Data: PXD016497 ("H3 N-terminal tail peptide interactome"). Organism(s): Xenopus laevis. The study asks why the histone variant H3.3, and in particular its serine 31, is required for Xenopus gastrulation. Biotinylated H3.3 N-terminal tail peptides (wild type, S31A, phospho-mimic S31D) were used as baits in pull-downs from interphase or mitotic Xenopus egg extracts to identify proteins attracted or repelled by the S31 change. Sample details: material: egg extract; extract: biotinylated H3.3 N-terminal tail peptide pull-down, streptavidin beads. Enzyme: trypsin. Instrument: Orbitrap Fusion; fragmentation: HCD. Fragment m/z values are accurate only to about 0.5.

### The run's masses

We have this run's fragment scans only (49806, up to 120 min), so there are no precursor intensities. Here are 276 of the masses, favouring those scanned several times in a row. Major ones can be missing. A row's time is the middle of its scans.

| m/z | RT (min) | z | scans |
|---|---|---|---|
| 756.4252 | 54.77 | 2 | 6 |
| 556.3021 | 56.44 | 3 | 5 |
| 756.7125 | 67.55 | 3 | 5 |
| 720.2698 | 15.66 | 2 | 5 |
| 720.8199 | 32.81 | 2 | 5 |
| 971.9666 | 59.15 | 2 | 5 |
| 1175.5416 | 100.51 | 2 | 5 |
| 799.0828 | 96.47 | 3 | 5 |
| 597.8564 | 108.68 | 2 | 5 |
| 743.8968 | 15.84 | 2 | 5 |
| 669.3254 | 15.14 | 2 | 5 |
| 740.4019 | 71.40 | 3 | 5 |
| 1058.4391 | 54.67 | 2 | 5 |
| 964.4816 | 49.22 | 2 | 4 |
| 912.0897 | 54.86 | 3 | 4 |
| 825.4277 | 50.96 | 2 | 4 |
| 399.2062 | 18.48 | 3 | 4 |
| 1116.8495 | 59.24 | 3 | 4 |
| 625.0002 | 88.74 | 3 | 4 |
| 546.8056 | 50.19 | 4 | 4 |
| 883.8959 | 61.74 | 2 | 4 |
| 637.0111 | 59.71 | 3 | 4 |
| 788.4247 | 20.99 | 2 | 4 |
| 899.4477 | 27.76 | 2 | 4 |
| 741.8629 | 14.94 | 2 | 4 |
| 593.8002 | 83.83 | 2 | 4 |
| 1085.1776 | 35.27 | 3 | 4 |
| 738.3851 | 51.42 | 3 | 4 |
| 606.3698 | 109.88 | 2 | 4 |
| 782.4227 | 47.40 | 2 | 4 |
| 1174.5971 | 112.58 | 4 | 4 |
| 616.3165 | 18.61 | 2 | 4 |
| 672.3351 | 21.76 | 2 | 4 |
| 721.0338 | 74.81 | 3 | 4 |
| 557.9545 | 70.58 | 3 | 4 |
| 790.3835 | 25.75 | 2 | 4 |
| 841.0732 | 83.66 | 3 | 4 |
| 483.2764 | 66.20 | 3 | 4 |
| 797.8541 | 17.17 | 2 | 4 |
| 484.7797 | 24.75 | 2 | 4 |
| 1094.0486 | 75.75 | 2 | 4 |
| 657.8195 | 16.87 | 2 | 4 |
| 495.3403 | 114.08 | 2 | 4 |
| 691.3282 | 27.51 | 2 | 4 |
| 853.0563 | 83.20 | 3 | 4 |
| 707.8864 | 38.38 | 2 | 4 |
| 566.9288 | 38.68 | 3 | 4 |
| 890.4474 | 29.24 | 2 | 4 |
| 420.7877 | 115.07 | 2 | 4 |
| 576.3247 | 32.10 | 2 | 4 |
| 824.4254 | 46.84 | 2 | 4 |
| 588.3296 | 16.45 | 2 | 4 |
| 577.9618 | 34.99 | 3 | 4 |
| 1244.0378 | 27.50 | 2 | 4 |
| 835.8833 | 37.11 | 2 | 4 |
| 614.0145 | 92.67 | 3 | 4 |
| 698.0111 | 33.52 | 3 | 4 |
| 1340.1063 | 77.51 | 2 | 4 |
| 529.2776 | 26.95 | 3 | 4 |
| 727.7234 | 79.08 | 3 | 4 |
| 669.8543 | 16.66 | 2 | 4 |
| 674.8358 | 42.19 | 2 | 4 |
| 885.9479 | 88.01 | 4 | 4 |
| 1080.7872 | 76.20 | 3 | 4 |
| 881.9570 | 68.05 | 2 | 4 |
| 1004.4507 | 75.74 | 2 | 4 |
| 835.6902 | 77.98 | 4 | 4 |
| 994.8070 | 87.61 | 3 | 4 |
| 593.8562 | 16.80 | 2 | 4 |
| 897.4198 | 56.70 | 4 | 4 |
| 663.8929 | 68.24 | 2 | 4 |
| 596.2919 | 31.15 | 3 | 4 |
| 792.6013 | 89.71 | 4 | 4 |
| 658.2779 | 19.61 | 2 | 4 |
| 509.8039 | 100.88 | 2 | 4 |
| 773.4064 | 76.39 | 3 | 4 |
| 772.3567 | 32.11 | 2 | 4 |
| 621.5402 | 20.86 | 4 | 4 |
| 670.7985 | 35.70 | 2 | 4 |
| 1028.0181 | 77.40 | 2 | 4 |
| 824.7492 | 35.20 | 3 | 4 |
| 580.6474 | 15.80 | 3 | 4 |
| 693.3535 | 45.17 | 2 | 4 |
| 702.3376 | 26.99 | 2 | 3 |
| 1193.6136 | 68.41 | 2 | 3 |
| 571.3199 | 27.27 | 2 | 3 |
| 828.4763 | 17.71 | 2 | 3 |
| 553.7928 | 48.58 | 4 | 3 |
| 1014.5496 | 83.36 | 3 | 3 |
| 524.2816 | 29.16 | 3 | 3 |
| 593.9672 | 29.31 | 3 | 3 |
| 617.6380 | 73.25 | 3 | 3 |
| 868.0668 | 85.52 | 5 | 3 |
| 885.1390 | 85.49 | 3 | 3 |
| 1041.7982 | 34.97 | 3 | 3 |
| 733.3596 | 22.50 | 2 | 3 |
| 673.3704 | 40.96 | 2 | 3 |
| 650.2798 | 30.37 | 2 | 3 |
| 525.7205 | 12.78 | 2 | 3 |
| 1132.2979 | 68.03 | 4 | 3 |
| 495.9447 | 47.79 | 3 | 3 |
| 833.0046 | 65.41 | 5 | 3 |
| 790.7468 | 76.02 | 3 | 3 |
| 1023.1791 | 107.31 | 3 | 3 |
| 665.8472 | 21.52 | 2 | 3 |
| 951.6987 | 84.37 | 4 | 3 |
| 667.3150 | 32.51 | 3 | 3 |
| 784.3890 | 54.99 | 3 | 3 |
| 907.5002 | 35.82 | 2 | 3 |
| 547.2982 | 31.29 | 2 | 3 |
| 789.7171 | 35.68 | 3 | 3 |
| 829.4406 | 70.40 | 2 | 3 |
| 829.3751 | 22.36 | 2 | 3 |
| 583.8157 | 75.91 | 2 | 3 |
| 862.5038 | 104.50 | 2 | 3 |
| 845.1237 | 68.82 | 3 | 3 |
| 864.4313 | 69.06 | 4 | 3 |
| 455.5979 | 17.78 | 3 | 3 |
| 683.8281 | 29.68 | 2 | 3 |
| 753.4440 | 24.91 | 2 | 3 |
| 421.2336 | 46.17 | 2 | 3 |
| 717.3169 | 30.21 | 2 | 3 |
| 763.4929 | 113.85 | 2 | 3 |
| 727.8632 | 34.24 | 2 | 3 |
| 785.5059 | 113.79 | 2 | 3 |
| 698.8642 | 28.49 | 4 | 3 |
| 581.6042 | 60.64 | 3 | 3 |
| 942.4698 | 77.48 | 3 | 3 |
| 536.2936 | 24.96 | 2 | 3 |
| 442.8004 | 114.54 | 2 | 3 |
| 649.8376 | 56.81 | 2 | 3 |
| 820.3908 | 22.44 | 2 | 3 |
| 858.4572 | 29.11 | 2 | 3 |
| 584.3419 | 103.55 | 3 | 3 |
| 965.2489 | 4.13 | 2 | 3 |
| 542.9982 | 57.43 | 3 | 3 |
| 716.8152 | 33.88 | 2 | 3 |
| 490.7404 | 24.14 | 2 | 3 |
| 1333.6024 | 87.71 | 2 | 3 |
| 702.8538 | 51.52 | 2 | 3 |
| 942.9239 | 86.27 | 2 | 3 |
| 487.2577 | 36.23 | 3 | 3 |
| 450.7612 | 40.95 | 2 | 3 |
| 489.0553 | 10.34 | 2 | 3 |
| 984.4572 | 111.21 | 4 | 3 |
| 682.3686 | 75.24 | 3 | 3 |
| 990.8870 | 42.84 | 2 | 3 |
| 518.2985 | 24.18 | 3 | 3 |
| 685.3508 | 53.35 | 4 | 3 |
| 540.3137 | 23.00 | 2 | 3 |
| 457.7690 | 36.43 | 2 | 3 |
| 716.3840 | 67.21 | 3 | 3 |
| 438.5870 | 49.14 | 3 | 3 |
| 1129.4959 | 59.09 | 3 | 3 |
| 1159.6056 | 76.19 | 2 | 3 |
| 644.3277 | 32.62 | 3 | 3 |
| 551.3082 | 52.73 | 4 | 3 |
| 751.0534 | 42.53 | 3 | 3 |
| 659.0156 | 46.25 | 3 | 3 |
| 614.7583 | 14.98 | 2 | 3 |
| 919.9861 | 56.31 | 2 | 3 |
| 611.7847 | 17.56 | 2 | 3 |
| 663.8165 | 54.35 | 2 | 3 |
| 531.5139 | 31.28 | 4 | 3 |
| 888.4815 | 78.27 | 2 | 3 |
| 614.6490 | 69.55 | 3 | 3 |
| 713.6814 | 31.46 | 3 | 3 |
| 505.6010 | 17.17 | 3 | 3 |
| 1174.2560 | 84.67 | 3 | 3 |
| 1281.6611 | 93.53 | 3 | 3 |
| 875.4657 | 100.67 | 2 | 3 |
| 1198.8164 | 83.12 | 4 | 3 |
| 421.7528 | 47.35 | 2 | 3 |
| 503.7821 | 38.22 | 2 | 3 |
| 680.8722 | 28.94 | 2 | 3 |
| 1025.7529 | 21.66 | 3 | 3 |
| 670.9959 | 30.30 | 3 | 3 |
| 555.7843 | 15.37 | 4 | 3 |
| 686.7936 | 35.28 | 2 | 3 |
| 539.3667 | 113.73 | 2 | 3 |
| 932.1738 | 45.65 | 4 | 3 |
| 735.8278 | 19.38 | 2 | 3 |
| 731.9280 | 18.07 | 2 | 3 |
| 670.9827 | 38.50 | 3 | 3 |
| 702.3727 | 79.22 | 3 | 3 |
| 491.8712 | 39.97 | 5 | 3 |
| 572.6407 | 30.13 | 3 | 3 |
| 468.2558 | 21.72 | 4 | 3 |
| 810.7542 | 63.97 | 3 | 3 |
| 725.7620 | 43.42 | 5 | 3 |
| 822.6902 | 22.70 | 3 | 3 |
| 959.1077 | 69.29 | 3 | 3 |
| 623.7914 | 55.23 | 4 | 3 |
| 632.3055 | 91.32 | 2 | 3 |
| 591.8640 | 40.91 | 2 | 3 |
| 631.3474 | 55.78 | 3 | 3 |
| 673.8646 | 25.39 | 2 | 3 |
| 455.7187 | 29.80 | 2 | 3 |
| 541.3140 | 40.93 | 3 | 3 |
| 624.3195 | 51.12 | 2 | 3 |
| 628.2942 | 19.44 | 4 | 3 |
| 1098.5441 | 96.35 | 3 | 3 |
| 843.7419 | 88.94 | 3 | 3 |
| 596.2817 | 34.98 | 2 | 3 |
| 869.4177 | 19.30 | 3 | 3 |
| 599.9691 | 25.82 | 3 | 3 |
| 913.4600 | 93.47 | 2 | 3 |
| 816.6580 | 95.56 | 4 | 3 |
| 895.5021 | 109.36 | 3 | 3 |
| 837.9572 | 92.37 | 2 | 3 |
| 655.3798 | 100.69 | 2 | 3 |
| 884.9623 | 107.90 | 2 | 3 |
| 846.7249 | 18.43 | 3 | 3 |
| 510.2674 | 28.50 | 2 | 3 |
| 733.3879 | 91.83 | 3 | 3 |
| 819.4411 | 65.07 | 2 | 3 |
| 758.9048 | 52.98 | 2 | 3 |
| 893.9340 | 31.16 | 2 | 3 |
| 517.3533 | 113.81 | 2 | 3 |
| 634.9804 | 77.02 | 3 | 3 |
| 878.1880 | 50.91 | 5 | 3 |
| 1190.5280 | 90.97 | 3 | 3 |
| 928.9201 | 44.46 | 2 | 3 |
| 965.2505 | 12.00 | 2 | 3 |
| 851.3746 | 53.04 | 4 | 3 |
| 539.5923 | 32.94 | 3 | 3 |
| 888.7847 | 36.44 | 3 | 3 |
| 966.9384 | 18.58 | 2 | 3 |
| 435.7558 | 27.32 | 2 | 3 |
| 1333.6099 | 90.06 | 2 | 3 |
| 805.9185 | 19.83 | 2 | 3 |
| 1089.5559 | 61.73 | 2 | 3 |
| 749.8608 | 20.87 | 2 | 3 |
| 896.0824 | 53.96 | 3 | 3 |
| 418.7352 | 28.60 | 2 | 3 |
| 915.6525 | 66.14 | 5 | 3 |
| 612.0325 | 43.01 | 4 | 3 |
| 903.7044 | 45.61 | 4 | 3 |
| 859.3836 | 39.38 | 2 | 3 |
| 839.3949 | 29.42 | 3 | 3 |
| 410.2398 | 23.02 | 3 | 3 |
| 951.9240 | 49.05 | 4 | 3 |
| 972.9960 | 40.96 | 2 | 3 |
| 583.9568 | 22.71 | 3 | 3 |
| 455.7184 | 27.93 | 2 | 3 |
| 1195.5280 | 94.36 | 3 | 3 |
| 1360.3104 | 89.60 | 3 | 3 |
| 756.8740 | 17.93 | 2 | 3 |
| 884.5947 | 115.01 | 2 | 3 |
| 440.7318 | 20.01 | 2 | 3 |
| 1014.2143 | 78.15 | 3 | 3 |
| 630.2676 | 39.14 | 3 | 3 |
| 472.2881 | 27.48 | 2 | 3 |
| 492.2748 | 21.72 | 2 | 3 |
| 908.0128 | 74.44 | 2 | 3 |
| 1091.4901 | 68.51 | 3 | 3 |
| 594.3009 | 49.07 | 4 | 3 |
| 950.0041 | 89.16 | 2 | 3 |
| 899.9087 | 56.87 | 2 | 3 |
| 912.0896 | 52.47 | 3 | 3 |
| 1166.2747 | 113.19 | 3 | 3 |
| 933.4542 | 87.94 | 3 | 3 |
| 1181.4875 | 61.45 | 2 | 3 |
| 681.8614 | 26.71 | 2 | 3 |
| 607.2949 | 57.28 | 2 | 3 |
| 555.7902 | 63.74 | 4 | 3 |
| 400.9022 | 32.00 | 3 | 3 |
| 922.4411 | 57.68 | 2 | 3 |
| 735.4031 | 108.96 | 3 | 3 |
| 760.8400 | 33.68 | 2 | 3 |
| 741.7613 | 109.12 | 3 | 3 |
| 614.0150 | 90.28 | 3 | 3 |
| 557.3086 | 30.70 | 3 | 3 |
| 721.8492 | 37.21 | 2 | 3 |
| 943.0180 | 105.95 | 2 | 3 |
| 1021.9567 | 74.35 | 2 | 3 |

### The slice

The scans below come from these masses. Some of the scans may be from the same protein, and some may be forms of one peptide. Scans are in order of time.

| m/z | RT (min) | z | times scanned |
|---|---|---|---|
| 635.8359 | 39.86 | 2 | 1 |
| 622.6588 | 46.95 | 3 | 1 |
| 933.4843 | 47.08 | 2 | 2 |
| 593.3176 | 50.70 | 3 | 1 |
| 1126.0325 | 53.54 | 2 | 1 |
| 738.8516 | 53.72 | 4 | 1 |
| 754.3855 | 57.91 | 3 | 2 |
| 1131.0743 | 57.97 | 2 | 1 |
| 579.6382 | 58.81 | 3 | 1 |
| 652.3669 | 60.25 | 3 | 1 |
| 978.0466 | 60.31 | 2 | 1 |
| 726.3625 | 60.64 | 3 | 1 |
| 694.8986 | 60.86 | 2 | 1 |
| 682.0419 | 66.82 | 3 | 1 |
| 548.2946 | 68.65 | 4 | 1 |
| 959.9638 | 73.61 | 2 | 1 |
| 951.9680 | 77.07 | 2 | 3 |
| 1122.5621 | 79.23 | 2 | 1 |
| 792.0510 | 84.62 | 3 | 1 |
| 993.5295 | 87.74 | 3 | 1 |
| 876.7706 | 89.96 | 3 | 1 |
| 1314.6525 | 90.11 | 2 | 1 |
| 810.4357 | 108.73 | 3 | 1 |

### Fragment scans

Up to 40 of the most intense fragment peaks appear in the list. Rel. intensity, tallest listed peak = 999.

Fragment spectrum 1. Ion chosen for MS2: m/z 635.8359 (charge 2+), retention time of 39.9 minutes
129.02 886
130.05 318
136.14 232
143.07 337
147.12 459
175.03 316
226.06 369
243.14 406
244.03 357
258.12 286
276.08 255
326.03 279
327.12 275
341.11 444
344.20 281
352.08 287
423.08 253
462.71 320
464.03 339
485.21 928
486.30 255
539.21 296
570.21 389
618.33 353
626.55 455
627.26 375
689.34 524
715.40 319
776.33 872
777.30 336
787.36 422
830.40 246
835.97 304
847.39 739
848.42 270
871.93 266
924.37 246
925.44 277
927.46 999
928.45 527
Ions assigned: 129.02 (y1-H2O); 147.12 (y1); 226.06 (b2-NH3); 243.14 (b2); 258.12 (y2-H2O); 276.08 (y2); 326.03 (b3-H2O); 344.20 (b3); 423.08 (b4-H2O); 539.21 (b5-NH3); 626.55 (prec-H2O(2+)); 715.40 (y6); 830.40 (y7); 927.46 (y8); 928.45 (y8 13C)
Peptide: QNTPDVNILEK
Assignment confidence: high
Source protein: Leucine zipper transcription factor-like protein 1 (XELAEV_18031302mg, A0A974HFM3)

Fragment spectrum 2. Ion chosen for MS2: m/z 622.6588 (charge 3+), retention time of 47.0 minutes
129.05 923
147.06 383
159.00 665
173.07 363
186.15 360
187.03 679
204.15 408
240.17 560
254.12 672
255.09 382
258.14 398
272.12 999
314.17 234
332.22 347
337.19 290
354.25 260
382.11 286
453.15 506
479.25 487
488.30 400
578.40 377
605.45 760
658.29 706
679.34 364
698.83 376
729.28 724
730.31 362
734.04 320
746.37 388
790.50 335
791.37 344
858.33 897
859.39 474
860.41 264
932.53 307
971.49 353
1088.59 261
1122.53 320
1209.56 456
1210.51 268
Ions assigned: 129.05 (y1-H2O); 147.06 (y1); 159.00 (a2); 186.15 (y2-H2O); 187.03 (b2); 204.15 (y2); 240.17 (y4(2+)); 258.14 (a3); 314.17 (y3-H2O); 332.22 (y3); 382.11 (b4-H2O); 453.15 (b5-H2O); 479.25 (y4); 578.40 (y5); 605.45 (y11(2+)); 679.34 (y6); 698.83 (y13(2+)); 734.04 (y14(2+)); 791.37 (y15(2+)); 1122.53 (y10); 1209.56 (y11); 1210.51 (y11 13C)
Peptide: EGVNASVSTDVQTVFKGK
Assignment confidence: high
Source protein: Splicing factor Cactin (cactin.L, A0A1L8HW42)

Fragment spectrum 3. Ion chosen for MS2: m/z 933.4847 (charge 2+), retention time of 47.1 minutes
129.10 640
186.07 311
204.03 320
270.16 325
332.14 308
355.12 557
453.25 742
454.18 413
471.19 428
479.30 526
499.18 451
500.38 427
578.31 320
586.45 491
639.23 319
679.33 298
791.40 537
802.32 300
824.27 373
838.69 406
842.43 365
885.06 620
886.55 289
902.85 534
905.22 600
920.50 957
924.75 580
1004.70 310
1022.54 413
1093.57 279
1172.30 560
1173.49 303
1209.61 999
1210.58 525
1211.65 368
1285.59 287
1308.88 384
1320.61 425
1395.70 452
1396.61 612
The same neutral mass as scan 2, in a different charge state and at about the same time. Shared peaks include that scan's y2, y3, y4, y5, y6, y11 and y15(2+).
Ions assigned: 129.10 (y1-H2O); 186.07 (y2-H2O); 204.03 (y2); 332.14 (y3); 453.25 (b5-H2O); 471.19 (b5); 479.30 (y4); 578.31 (y5); 639.23 (b7-H2O); 679.33 (y6); 791.40 (y15(2+)); 924.75 (prec-H2O(2+)); 1209.61 (y11); 1210.58 (y11 13C); 1308.88 (y12); 1395.70 (y13)
Peptide: EGVNASVSTDVQTVFKGK
Assignment confidence: high
Source protein: Splicing factor Cactin (cactin.L, A0A1L8HW42)

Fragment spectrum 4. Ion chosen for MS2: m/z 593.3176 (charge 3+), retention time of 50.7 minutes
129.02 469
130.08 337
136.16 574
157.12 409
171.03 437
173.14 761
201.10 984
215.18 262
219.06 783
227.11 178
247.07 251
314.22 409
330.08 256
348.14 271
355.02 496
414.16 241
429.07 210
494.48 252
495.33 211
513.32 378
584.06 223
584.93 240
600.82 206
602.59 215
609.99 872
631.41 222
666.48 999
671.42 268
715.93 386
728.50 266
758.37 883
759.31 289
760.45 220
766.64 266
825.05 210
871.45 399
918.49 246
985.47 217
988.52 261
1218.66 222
Ions assigned: 129.02 (y1-H2O); 219.06 (a2); 247.07 (b2); 330.08 (b3-H2O); 348.14 (b3); 600.82 (y10-H2O(2+)); 609.99 (y10(2+)); 631.41 (y5); 666.48 (y11(2+)); 715.93 (y12(2+)); 766.64 (y13(2+)); 988.52 (y8); 1218.66 (y10)
Peptide: DMTVITEDEISKLRK
Assignment confidence: fairly high
Source protein: Splicing factor Cactin (cactin.L, A0A1L8HW42)

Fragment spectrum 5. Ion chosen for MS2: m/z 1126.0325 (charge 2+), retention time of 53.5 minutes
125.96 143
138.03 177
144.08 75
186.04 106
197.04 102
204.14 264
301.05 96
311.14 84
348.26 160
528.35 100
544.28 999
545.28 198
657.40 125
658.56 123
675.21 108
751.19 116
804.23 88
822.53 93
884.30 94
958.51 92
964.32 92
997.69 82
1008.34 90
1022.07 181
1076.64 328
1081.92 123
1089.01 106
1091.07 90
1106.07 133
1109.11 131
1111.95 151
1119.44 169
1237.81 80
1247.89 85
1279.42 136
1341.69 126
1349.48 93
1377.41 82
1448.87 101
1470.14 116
Ions assigned: 301.05 (a3); 311.14 (b3-H2O); 348.26 (y3); 544.28 (y5); 545.28 (y5 13C); 657.40 (y6); 804.23 (b8); 1119.44 (y10); 1279.42 (b12); 1349.48 (b13-NH3)
Peptide: AKEGMDGDEAQFSVEIPVNSK
Assignment confidence: fairly high
Source protein: Splicing factor Cactin (cactin.L, A0A1L8HW42)

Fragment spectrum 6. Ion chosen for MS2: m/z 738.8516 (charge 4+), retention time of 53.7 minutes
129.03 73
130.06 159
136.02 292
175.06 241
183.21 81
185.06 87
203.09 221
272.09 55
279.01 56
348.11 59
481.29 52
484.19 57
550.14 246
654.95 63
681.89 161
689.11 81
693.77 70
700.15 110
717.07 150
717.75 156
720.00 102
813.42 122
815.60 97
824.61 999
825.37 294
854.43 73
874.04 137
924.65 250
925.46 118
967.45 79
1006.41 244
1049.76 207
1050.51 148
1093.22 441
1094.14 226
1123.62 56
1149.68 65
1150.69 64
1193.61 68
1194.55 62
Ions assigned: 136.02 (imm(Y)); 175.06 (y1); 185.06 (b2-H2O); 203.09 (b2); 348.11 (b3-H2O); 481.29 (b4); 550.14 (b5-H2O or y13(3+)); 654.95 (y10(2+)); 700.15 (y17(3+)); 815.60 (y13-H2O(2+)); 824.61 (y13(2+)); 874.04 (y14(2+)); 924.65 (y15(2+)); 1006.41 (y16(2+)); 1049.76 (y17(2+)); 1093.22 (y18(2+)); 1149.68 (y19(2+))
Peptide: TTYDSSLSSYTVPLEKDNTDEFRQR
Assignment confidence: fairly high
Source protein: a variant or close relative of Ataxin-2-like protein isoform X1 (atxn2l.S, A0A8J1M285)

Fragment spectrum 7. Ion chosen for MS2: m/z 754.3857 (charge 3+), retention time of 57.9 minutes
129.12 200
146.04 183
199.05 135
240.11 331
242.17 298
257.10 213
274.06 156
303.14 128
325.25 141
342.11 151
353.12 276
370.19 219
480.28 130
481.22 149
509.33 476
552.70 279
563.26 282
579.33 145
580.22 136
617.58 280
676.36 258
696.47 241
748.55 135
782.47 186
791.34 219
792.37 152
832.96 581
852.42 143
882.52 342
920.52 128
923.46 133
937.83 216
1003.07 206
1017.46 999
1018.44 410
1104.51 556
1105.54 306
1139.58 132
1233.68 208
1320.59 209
Ions assigned: 129.12 (b2(2+) or y1-H2O); 240.11 (b2-NH3); 257.10 (b2); 303.14 (y2); 342.11 (a3); 353.12 (b3-NH3); 370.19 (b3); 481.22 (b4-NH3); 509.33 (y8(2+)); 552.70 (y9(2+)); 563.26 (y4); 579.33 (b11(2+) or b5-H2O); 617.58 (y10(2+)); 676.36 (y5); 696.47 (y12(2+)); 748.55 (prec-H2O(3+)); 782.47 (y14(2+)); 791.34 (y6); 832.96 (y15(2+)); 852.42 (b8-H2O); 882.52 (y16(2+)); 920.52 (y7); 923.46 (b17(2+) or b9-H2O); 1003.07 (y18(2+)); 1017.46 (y8); 1018.44 (y8 13C); 1104.51 (y9); 1105.54 (y9 13C); 1233.68 (y10); 1320.59 (y11)
Peptide: QQLQVTGDASESPEDIFIRK
Assignment confidence: high
Source protein: Splicing factor Cactin (cactin.L, A0A1L8HW42)

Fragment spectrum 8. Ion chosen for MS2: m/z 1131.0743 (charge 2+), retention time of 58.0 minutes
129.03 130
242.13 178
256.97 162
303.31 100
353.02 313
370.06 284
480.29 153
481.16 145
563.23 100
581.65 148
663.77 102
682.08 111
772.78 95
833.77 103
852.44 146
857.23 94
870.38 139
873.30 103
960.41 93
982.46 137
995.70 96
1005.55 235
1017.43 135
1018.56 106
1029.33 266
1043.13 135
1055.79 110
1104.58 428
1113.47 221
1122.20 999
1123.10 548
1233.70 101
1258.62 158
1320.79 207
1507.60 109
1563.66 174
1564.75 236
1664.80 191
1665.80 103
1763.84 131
The same neutral mass as scan 7, in a different charge state and at about the same time. Recurring here: that scan's b2, b3, y2, y4, y8, y9, y10 and y11.
Ions assigned: 129.03 (y1-H2O); 256.97 (b2); 303.31 (y2); 353.02 (b3-NH3); 370.06 (b3); 480.29 (b4-H2O); 563.23 (y4); 852.44 (b8-H2O); 870.38 (b8); 1017.43 (y8); 1018.56 (y8 13C); 1104.58 (y9); 1122.20 (prec-H2O(2+)); 1233.70 (y10); 1320.79 (y11); 1563.66 (y14); 1664.80 (y15); 1665.80 (y15 13C); 1763.84 (y16)
Peptide: QQLQVTGDASESPEDIFIRK
Assignment confidence: high
Source protein: Splicing factor Cactin (cactin.L, A0A1L8HW42)

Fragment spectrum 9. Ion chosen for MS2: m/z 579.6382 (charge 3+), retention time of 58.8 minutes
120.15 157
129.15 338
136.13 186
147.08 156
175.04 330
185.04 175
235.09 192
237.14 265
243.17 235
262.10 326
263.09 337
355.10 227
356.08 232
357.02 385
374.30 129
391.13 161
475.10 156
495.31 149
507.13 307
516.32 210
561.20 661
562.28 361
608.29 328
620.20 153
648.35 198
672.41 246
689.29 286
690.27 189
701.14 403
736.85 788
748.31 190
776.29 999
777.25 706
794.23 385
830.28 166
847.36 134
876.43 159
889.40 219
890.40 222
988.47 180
Ions assigned: 136.13 (imm(Y)); 175.04 (y1); 237.14 (a2); 262.10 (y2); 391.13 (y3); 507.13 (b4); 561.20 (y5); 620.20 (b5); 689.29 (y6); 736.85 (y13(2+)); 748.31 (b6); 776.29 (y7); 847.36 (b7); 889.40 (y8); 988.47 (y9)
Peptide: TYNQLQVISQGIESR isolated at M+1
Assignment confidence: high
Source protein: Splicing factor Cactin (cactin.L, A0A1L8HW42)

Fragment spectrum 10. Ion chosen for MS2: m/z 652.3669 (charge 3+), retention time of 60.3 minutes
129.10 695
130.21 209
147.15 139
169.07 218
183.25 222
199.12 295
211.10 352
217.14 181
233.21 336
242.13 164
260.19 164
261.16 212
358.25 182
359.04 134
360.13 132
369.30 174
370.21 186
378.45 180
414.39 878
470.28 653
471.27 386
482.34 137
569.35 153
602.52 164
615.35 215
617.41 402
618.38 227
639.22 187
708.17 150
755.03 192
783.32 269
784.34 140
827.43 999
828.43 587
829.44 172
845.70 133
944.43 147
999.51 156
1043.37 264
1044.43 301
Ions assigned: 129.10 (y1-H2O); 147.15 (y1); 242.13 (b2); 260.19 (y2); 370.21 (b3); 414.39 (y7(2+)); 470.28 (y4); 617.41 (y5); 783.32 (b7); 784.34 (b7 13C); 827.43 (y7); 828.43 (y7 13C); 999.51 (b9)
Peptide: LKQEQGVESEPLFPIIK
Assignment confidence: high
Source protein: Splicing factor Cactin (cactin.L, A0A1L8HW42)

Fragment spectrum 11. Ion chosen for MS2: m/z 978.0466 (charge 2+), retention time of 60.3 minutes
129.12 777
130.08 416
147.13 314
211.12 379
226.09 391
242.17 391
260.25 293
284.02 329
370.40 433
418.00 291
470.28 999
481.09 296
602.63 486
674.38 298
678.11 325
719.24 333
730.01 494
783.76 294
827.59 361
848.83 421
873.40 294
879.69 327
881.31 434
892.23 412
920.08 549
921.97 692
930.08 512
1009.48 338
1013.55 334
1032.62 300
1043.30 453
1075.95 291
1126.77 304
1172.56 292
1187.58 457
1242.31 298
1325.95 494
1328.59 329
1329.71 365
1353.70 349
Same neutral mass as scan 10, at another charge and at about the same time. The peaks in common include scan 10's b2, b3, y1, y2, y4 and y7.
Ions assigned: 129.12 (y1-H2O); 147.13 (y1); 242.17 (b2); 260.25 (y2); 370.40 (b3); 470.28 (y4); 481.09 (b4-H2O); 827.59 (y7); 921.97 (y16(2+)); 1043.30 (y9); 1172.56 (y10); 1328.59 (y12)
Peptide: LKQEQGVESEPLFPIIK
Assignment confidence: high
Source protein: Splicing factor Cactin (cactin.L, A0A1L8HW42)

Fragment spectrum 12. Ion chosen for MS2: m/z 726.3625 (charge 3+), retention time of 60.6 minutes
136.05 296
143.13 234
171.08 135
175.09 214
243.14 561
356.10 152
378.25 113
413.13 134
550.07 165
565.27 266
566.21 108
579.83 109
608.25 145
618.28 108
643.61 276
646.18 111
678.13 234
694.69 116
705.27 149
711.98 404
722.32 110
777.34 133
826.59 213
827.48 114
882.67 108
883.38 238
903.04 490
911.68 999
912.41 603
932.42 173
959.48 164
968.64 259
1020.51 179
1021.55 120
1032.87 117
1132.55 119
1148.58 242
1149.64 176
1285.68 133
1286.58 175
Ions assigned: 136.05 (imm(Y)); 175.09 (y1); 243.14 (b2); 356.10 (b3); 378.25 (b7(2+)); 413.13 (b4); 565.27 (y4); 566.21 (y4 13C); 608.25 (y15(3+)); 643.61 (y10(2+)); 711.98 (y11(2+)); 777.34 (y6); 826.59 (y13(2+)); 883.38 (y14(2+)); 911.68 (y15(2+)); 959.48 (y16-NH3(2+) or y16-H2O(2+)); 1020.51 (y8); 1021.55 (y8 13C); 1032.87 (y17(2+)); 1148.58 (y9); 1149.64 (y9 13C); 1285.68 (y10)
Peptide: (ac)-AELGLNDHHQNEVINYIR
Assignment confidence: high
Source protein: Leucine zipper transcription factor-like protein 1 (XELAEV_18031302mg, A0A974HFM3)

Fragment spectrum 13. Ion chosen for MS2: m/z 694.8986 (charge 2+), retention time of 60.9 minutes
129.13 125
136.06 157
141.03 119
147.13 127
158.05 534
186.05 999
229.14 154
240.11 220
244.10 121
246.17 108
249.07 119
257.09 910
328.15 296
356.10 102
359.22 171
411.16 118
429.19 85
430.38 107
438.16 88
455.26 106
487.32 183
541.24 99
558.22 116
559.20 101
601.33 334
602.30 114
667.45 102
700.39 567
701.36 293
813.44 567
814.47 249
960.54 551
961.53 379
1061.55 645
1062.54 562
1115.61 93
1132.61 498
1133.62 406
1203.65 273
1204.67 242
Ions assigned: 129.13 (y1-H2O); 147.13 (y1); 158.05 (a2); 186.05 (b2); 229.14 (a3 or y2-NH3); 240.11 (b3-NH3); 246.17 (y2); 257.09 (b3); 328.15 (b4); 359.22 (y3); 411.16 (b5-H2O); 429.19 (b5); 430.38 (y4); 487.32 (y5); 558.22 (b6-H2O); 601.33 (y6); 602.30 (y6 13C); 700.39 (y7); 701.36 (y7 13C); 813.44 (y8); 814.47 (y8 13C); 960.54 (y9); 961.53 (y9 13C); 1061.55 (y10); 1115.61 (y11-NH3 or a12); 1132.61 (y11); 1133.62 (y11 13C); 1203.65 (y12); 1204.67 (y12 13C)
Peptide: NAAATFIVNGALVK
Assignment confidence: high
Source protein: STING ER exit protein (steep1, Q5U515)

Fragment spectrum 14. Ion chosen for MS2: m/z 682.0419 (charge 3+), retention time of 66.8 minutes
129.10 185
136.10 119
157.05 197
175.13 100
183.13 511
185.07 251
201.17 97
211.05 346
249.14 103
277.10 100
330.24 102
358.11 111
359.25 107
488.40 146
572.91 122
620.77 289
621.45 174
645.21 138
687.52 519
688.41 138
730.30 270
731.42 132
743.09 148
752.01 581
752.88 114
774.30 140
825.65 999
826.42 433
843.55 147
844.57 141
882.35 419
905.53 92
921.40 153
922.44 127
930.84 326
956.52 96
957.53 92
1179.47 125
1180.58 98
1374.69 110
Ions assigned: 157.05 (a2 or y1-H2O); 175.13 (y1); 185.07 (b2); 488.40 (y4); 620.77 (y17(3+)); 621.45 (y11-H2O(2+)); 687.52 (y13(2+)); 730.30 (y6); 731.42 (y6 13C); 743.09 (y14-H2O(2+)); 752.01 (y14(2+)); 825.65 (y15(2+)); 843.55 (y7 or b16(2+)); 882.35 (y16(2+)); 930.84 (y17(2+)); 956.52 (y8)
Peptide: LAPLFEGGSSELLNKEIAR
Assignment confidence: high
Source protein: Leucine zipper transcription factor-like protein 1 (XELAEV_18031302mg, A0A974HFM3)

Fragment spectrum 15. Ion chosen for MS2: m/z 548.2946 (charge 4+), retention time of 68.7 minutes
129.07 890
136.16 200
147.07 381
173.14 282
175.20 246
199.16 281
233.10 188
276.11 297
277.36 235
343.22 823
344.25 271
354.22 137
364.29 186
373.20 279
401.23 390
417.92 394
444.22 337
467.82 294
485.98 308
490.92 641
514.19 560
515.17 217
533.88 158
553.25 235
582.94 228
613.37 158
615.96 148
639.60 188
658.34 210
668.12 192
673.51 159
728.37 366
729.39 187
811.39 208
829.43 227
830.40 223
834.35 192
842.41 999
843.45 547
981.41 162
Ions assigned: 129.07 (a1); 175.20 (y1); 373.20 (y3 or a3); 401.23 (b3); 444.22 (y4); 485.98 (y9(2+)); 514.19 (b4); 515.17 (b4 13C); 613.37 (b5); 615.96 (y11(2+)); 658.34 (y6); 728.37 (b6); 729.39 (b6 13C); 811.39 (b7-H2O); 829.43 (b7); 842.41 (y8); 843.45 (y8 13C)
Peptide: REDIVDTMIFKPSDVAVVR
Assignment confidence: high
Source protein: Ataxin-2-like protein isoform X1 (atxn2l.S, A0A8J1M285)

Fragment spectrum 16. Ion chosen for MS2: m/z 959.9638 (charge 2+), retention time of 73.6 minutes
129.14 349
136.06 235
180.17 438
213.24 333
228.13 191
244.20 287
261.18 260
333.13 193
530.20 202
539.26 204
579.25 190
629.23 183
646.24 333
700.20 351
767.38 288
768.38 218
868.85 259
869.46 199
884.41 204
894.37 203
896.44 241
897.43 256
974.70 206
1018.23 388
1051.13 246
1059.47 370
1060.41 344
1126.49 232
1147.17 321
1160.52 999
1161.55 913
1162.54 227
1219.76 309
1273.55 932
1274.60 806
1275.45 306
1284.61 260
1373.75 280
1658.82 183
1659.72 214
Ions assigned: 136.06 (imm(Y)); 228.13 (y2-H2O); 261.18 (b2); 333.13 (y3); 530.20 (b5-NH3); 579.25 (y5); 629.23 (b6-NH3); 646.24 (b6); 767.38 (y7); 894.37 (y16-H2O(2+)); 896.44 (y8); 1059.47 (y9); 1160.52 (y10); 1161.55 (y10 13C); 1273.55 (y11); 1274.60 (y11 13C); 1658.82 (y15); 1659.72 (y15 13C)
Peptide: LM(ox)DGNVITYESTFVSAR
Assignment confidence: high
Source protein: Zona pellucida sperm-binding protein 4 (zp4.L, Q05AT7)

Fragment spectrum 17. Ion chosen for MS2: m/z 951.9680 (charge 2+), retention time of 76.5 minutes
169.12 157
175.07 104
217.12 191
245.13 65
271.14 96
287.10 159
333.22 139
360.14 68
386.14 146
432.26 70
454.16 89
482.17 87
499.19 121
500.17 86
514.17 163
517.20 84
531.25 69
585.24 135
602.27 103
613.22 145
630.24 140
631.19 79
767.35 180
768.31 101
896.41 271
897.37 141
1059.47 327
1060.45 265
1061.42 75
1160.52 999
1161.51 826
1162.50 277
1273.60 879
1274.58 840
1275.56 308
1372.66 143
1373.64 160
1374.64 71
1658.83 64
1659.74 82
Relative to scan 16, the neutral mass is about 15.99 Da lighter. The peaks in common include that scan's y3, y7, y8, y9, y10, y11 and y15. Moved by the same mass: scan 16's b2 to 245.13, b6 to 630.24.
Ions assigned: 175.07 (y1); 217.12 (a2); 245.13 (b2); 333.22 (y3); 360.14 (b3); 432.26 (y4); 514.17 (b5-NH3); 531.25 (b5); 602.27 (a6); 613.22 (b6-NH3); 630.24 (b6); 767.35 (y7); 768.31 (y7 13C); 896.41 (y8); 897.37 (y8 13C); 1059.47 (y9); 1060.45 (y9 13C); 1160.52 (y10); 1161.51 (y10 13C); 1273.60 (y11); 1274.58 (y11 13C); 1372.66 (y12); 1658.83 (y15); 1659.74 (y15 13C)
Peptide: LMDGNVITYESTFVSAR
Assignment confidence: high
Source protein: Zona pellucida sperm-binding protein 4 (zp4.L, Q05AT7)

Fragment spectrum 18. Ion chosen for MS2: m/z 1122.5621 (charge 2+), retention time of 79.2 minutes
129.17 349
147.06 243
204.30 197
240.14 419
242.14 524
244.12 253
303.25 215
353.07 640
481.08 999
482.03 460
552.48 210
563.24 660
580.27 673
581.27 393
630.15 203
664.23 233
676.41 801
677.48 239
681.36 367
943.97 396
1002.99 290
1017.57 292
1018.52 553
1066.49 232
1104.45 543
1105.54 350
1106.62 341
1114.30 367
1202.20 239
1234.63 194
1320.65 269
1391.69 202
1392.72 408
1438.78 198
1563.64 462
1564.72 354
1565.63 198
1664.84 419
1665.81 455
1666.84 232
Relative to scan 8, this peptide measures about 17.02 Da lighter. Recurring here: scan 8's y2, y4, y8, y9, y11, y14 and y15. Shifted by that mass: that scan's b2 to 240.14, b3 to 353.07.
Ions assigned: 129.17 (y1-H2O); 147.06 (y1); 240.14 (b2); 303.25 (y2); 353.07 (b3); 481.08 (b4); 552.48 (a5); 563.24 (y4); 580.27 (b5); 664.23 (b6-NH3); 676.41 (y5); 677.48 (y5 13C); 681.36 (b6); 1002.99 (y18(2+)); 1017.57 (y8); 1104.45 (y9); 1105.54 (y9 13C); 1320.65 (y11); 1391.69 (y12); 1563.64 (y14); 1564.72 (y14 13C); 1664.84 (y15); 1665.81 (y15 13C)
Peptide: (pyro)-QQLQVTGDASESPEDIFIRK
Assignment confidence: high
Source protein: Splicing factor Cactin (cactin.L, A0A1L8HW42)

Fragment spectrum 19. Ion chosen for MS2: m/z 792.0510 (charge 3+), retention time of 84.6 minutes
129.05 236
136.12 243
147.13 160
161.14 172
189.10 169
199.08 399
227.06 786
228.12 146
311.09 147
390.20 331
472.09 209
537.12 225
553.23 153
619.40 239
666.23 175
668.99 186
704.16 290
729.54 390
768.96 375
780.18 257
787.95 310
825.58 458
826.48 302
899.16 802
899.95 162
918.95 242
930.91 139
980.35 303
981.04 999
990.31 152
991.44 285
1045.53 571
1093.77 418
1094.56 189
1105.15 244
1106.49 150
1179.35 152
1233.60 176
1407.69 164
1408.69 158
Ions assigned: 136.12 (imm(Y)); 189.10 (b2); 472.09 (y4); 553.23 (y9(2+)); 619.40 (y5); 668.99 (y11(2+)); 704.16 (y12(2+)); 729.54 (y18(3+)); 768.96 (y13(2+)); 825.58 (y14(2+)); 899.16 (y15(2+)); 980.35 (y16(2+)); 990.31 (y8); 1093.77 (y18(2+)); 1105.15 (y9); 1233.60 (y10); 1407.69 (y12); 1408.69 (y12 13C)
Peptide: STPEYFLEACQDNKEFAILR
Assignment confidence: high
Source protein: Splicing factor Cactin (cactin.L, A0A1L8HW42)

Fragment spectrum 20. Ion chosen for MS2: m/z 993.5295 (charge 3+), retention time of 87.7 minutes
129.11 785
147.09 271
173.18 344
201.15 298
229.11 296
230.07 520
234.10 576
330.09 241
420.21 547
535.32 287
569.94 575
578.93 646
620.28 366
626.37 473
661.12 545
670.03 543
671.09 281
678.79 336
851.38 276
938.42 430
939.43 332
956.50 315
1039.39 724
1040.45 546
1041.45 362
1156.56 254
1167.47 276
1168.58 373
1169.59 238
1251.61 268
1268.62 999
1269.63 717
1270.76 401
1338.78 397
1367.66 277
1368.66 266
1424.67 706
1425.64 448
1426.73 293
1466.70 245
Ions assigned: 129.11 (y1-H2O); 147.09 (y1); 201.15 (a2); 229.11 (b2); 230.07 (b4(2+)); 234.10 (y2); 330.09 (b3); 420.21 (y4); 535.32 (b10(2+)); 578.93 (b11(2+)); 620.28 (y6); 678.79 (b13(2+)); 851.38 (y8); 938.42 (y9); 1039.39 (y10); 1040.45 (y10 13C); 1156.56 (b11); 1167.47 (y11); 1251.61 (b12-H2O or y12-NH3); 1268.62 (y12); 1367.66 (y13); 1368.66 (y13 13C); 1424.67 (y14); 1425.64 (y14 13C)
Peptide: DLTKPSLSLNSISVVGVTQTSCQSLSVSK
Assignment confidence: high
Source protein: Zona pellucida sperm-binding protein 4 (zp4.L, Q05AT7)

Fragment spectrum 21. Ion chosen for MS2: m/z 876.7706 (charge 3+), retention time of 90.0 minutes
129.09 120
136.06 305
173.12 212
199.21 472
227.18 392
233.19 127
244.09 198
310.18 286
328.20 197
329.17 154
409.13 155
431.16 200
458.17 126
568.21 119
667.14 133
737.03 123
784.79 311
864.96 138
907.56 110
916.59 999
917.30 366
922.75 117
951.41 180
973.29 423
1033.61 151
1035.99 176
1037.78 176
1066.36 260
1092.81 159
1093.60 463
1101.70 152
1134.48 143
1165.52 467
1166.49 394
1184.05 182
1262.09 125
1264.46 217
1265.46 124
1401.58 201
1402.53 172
Ions assigned: 199.21 (a2); 227.18 (b2); 310.18 (b3-H2O); 328.20 (b3); 431.16 (y3); 737.03 (y12(2+)); 907.56 (y15-H2O(2+)); 916.59 (y15(2+)); 951.41 (y7); 973.29 (y16(2+)); 1037.78 (y17(2+)); 1066.36 (y8); 1101.70 (y18(2+)); 1165.52 (y9); 1166.49 (y9 13C); 1264.46 (y10); 1265.46 (y10 13C); 1401.58 (y11); 1402.53 (y11 13C)
Peptide: LLTVQELPFDAHVVDFEEDQQR
Assignment confidence: high
Source protein: Splicing factor Cactin (cactin.L, A0A1L8HW42)

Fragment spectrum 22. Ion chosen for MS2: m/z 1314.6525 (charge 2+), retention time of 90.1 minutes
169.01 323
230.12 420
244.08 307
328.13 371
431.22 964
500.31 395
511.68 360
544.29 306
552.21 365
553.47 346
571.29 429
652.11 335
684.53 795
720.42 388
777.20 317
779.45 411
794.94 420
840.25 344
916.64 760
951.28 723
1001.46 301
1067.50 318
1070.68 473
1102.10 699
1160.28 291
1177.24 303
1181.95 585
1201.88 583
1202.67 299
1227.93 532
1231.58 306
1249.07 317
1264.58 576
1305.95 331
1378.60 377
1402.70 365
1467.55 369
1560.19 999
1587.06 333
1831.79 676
Same neutral mass as scan 21, in a different charge state and at about the same time. The peaks in common include that scan's b3, y3, y7, y10 and y15(2+).
Ions assigned: 328.13 (b3); 431.22 (y3); 684.53 (b6); 779.45 (b7-H2O); 916.64 (y15(2+)); 951.28 (y7); 1201.88 (y20(2+)); 1264.58 (y10); 1305.95 (prec-H2O(2+)); 1831.79 (y15)
Peptide: LLTVQELPFDAHVVDFEEDQQR
Assignment confidence: fairly high
Source protein: Splicing factor Cactin (cactin.L, A0A1L8HW42)

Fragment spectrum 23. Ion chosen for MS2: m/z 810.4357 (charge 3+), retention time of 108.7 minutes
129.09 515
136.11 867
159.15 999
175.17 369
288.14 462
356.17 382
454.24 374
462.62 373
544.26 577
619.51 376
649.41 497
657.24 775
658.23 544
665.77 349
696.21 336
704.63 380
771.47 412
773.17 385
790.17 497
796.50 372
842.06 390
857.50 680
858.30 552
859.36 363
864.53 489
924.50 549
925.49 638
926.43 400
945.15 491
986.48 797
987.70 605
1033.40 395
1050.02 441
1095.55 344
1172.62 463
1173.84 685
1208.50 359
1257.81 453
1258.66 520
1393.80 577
Ions assigned: 136.11 (imm(Y)); 159.15 (imm(W)); 175.17 (y1); 288.14 (y2); 462.62 (b9(2+)); 544.26 (y4); 657.24 (y5); 857.50 (y7); 924.50 (b9 or y15(2+)); 986.48 (y8); 1172.62 (y9)
Peptide: IRTGGPNLDIGYWESLLQQLR
Assignment confidence: fairly high
Source protein: Splicing factor Cactin (cactin.L, A0A1L8HW42)

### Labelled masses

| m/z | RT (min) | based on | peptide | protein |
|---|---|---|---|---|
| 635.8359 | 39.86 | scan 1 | QNTPDVNILEK | Leucine zipper transcription factor-like protein 1 (A0A974HFM3) |
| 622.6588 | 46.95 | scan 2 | EGVNASVSTDVQTVFKGK | cactin.L |
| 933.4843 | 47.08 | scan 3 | EGVNASVSTDVQTVFKGK | cactin.L |
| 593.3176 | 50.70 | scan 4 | DMTVITEDEISKLRK | cactin.L |
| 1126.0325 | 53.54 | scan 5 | AKEGMDGDEAQFSVEIPVNSK | cactin.L |
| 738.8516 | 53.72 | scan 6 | TTYDSSLSSYTVPLEKDNTDEFRQR | a variant or close relative of atxn2l.S |
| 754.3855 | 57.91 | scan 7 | QQLQVTGDASESPEDIFIRK | cactin.L |
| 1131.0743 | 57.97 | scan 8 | QQLQVTGDASESPEDIFIRK | cactin.L |
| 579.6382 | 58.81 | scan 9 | TYNQLQVISQGIESR isolated at M+1 | cactin.L |
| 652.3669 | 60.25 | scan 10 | LKQEQGVESEPLFPIIK | cactin.L |
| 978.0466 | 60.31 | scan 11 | LKQEQGVESEPLFPIIK | cactin.L |
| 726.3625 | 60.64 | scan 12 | (ac)-AELGLNDHHQNEVINYIR | Leucine zipper transcription factor-like protein 1 (A0A974HFM3) |
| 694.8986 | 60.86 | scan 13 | NAAATFIVNGALVK | steep1 |
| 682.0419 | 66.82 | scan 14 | LAPLFEGGSSELLNKEIAR | Leucine zipper transcription factor-like protein 1 (A0A974HFM3) |
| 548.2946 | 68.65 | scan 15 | REDIVDTMIFKPSDVAVVR | atxn2l.S |
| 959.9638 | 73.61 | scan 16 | LM(ox)DGNVITYESTFVSAR | zp4.L |
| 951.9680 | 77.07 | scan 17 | LMDGNVITYESTFVSAR | zp4.L |
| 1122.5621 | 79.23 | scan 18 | (pyro)-QQLQVTGDASESPEDIFIRK | cactin.L |
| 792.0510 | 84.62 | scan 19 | STPEYFLEACQDNKEFAILR | cactin.L |
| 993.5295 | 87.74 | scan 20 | DLTKPSLSLNSISVVGVTQTSCQSLSVSK | zp4.L |
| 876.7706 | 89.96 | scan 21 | LLTVQELPFDAHVVDFEEDQQR | cactin.L |
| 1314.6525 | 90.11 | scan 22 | LLTVQELPFDAHVVDFEEDQQR | cactin.L |
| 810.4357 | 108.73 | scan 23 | IRTGGPNLDIGYWESLLQQLR | cactin.L |

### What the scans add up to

- Scans 1, 12 and 14: 3 peptides of Leucine zipper transcription factor-like protein 1 (XELAEV_18031302mg, A0A974HFM3). These scans cover residues 2-19, 138-156 and 203-213 of its 299 residues.
- Scans 2, 3, 4, 5, 7, 8, 9, 10, 11, 18, 19, 21, 22 and 23: 9 peptides of Splicing factor Cactin (cactin.L, A0A1L8HW42). These scans cover residues 404-418, 431-484, 507-523, 594-615, 621-661 and 721-740 of its 789 residues.
- Scans 6 and 15: 2 peptides of Ataxin-2-like protein isoform X1 (atxn2l.S, A0A8J1M285) or of its close relatives.
- Scans 16, 17 and 20: 2 peptides of Zona pellucida sperm-binding protein 4 (zp4.L, Q05AT7). These scans cover residues 197-225 and 243-259 of its 543 residues.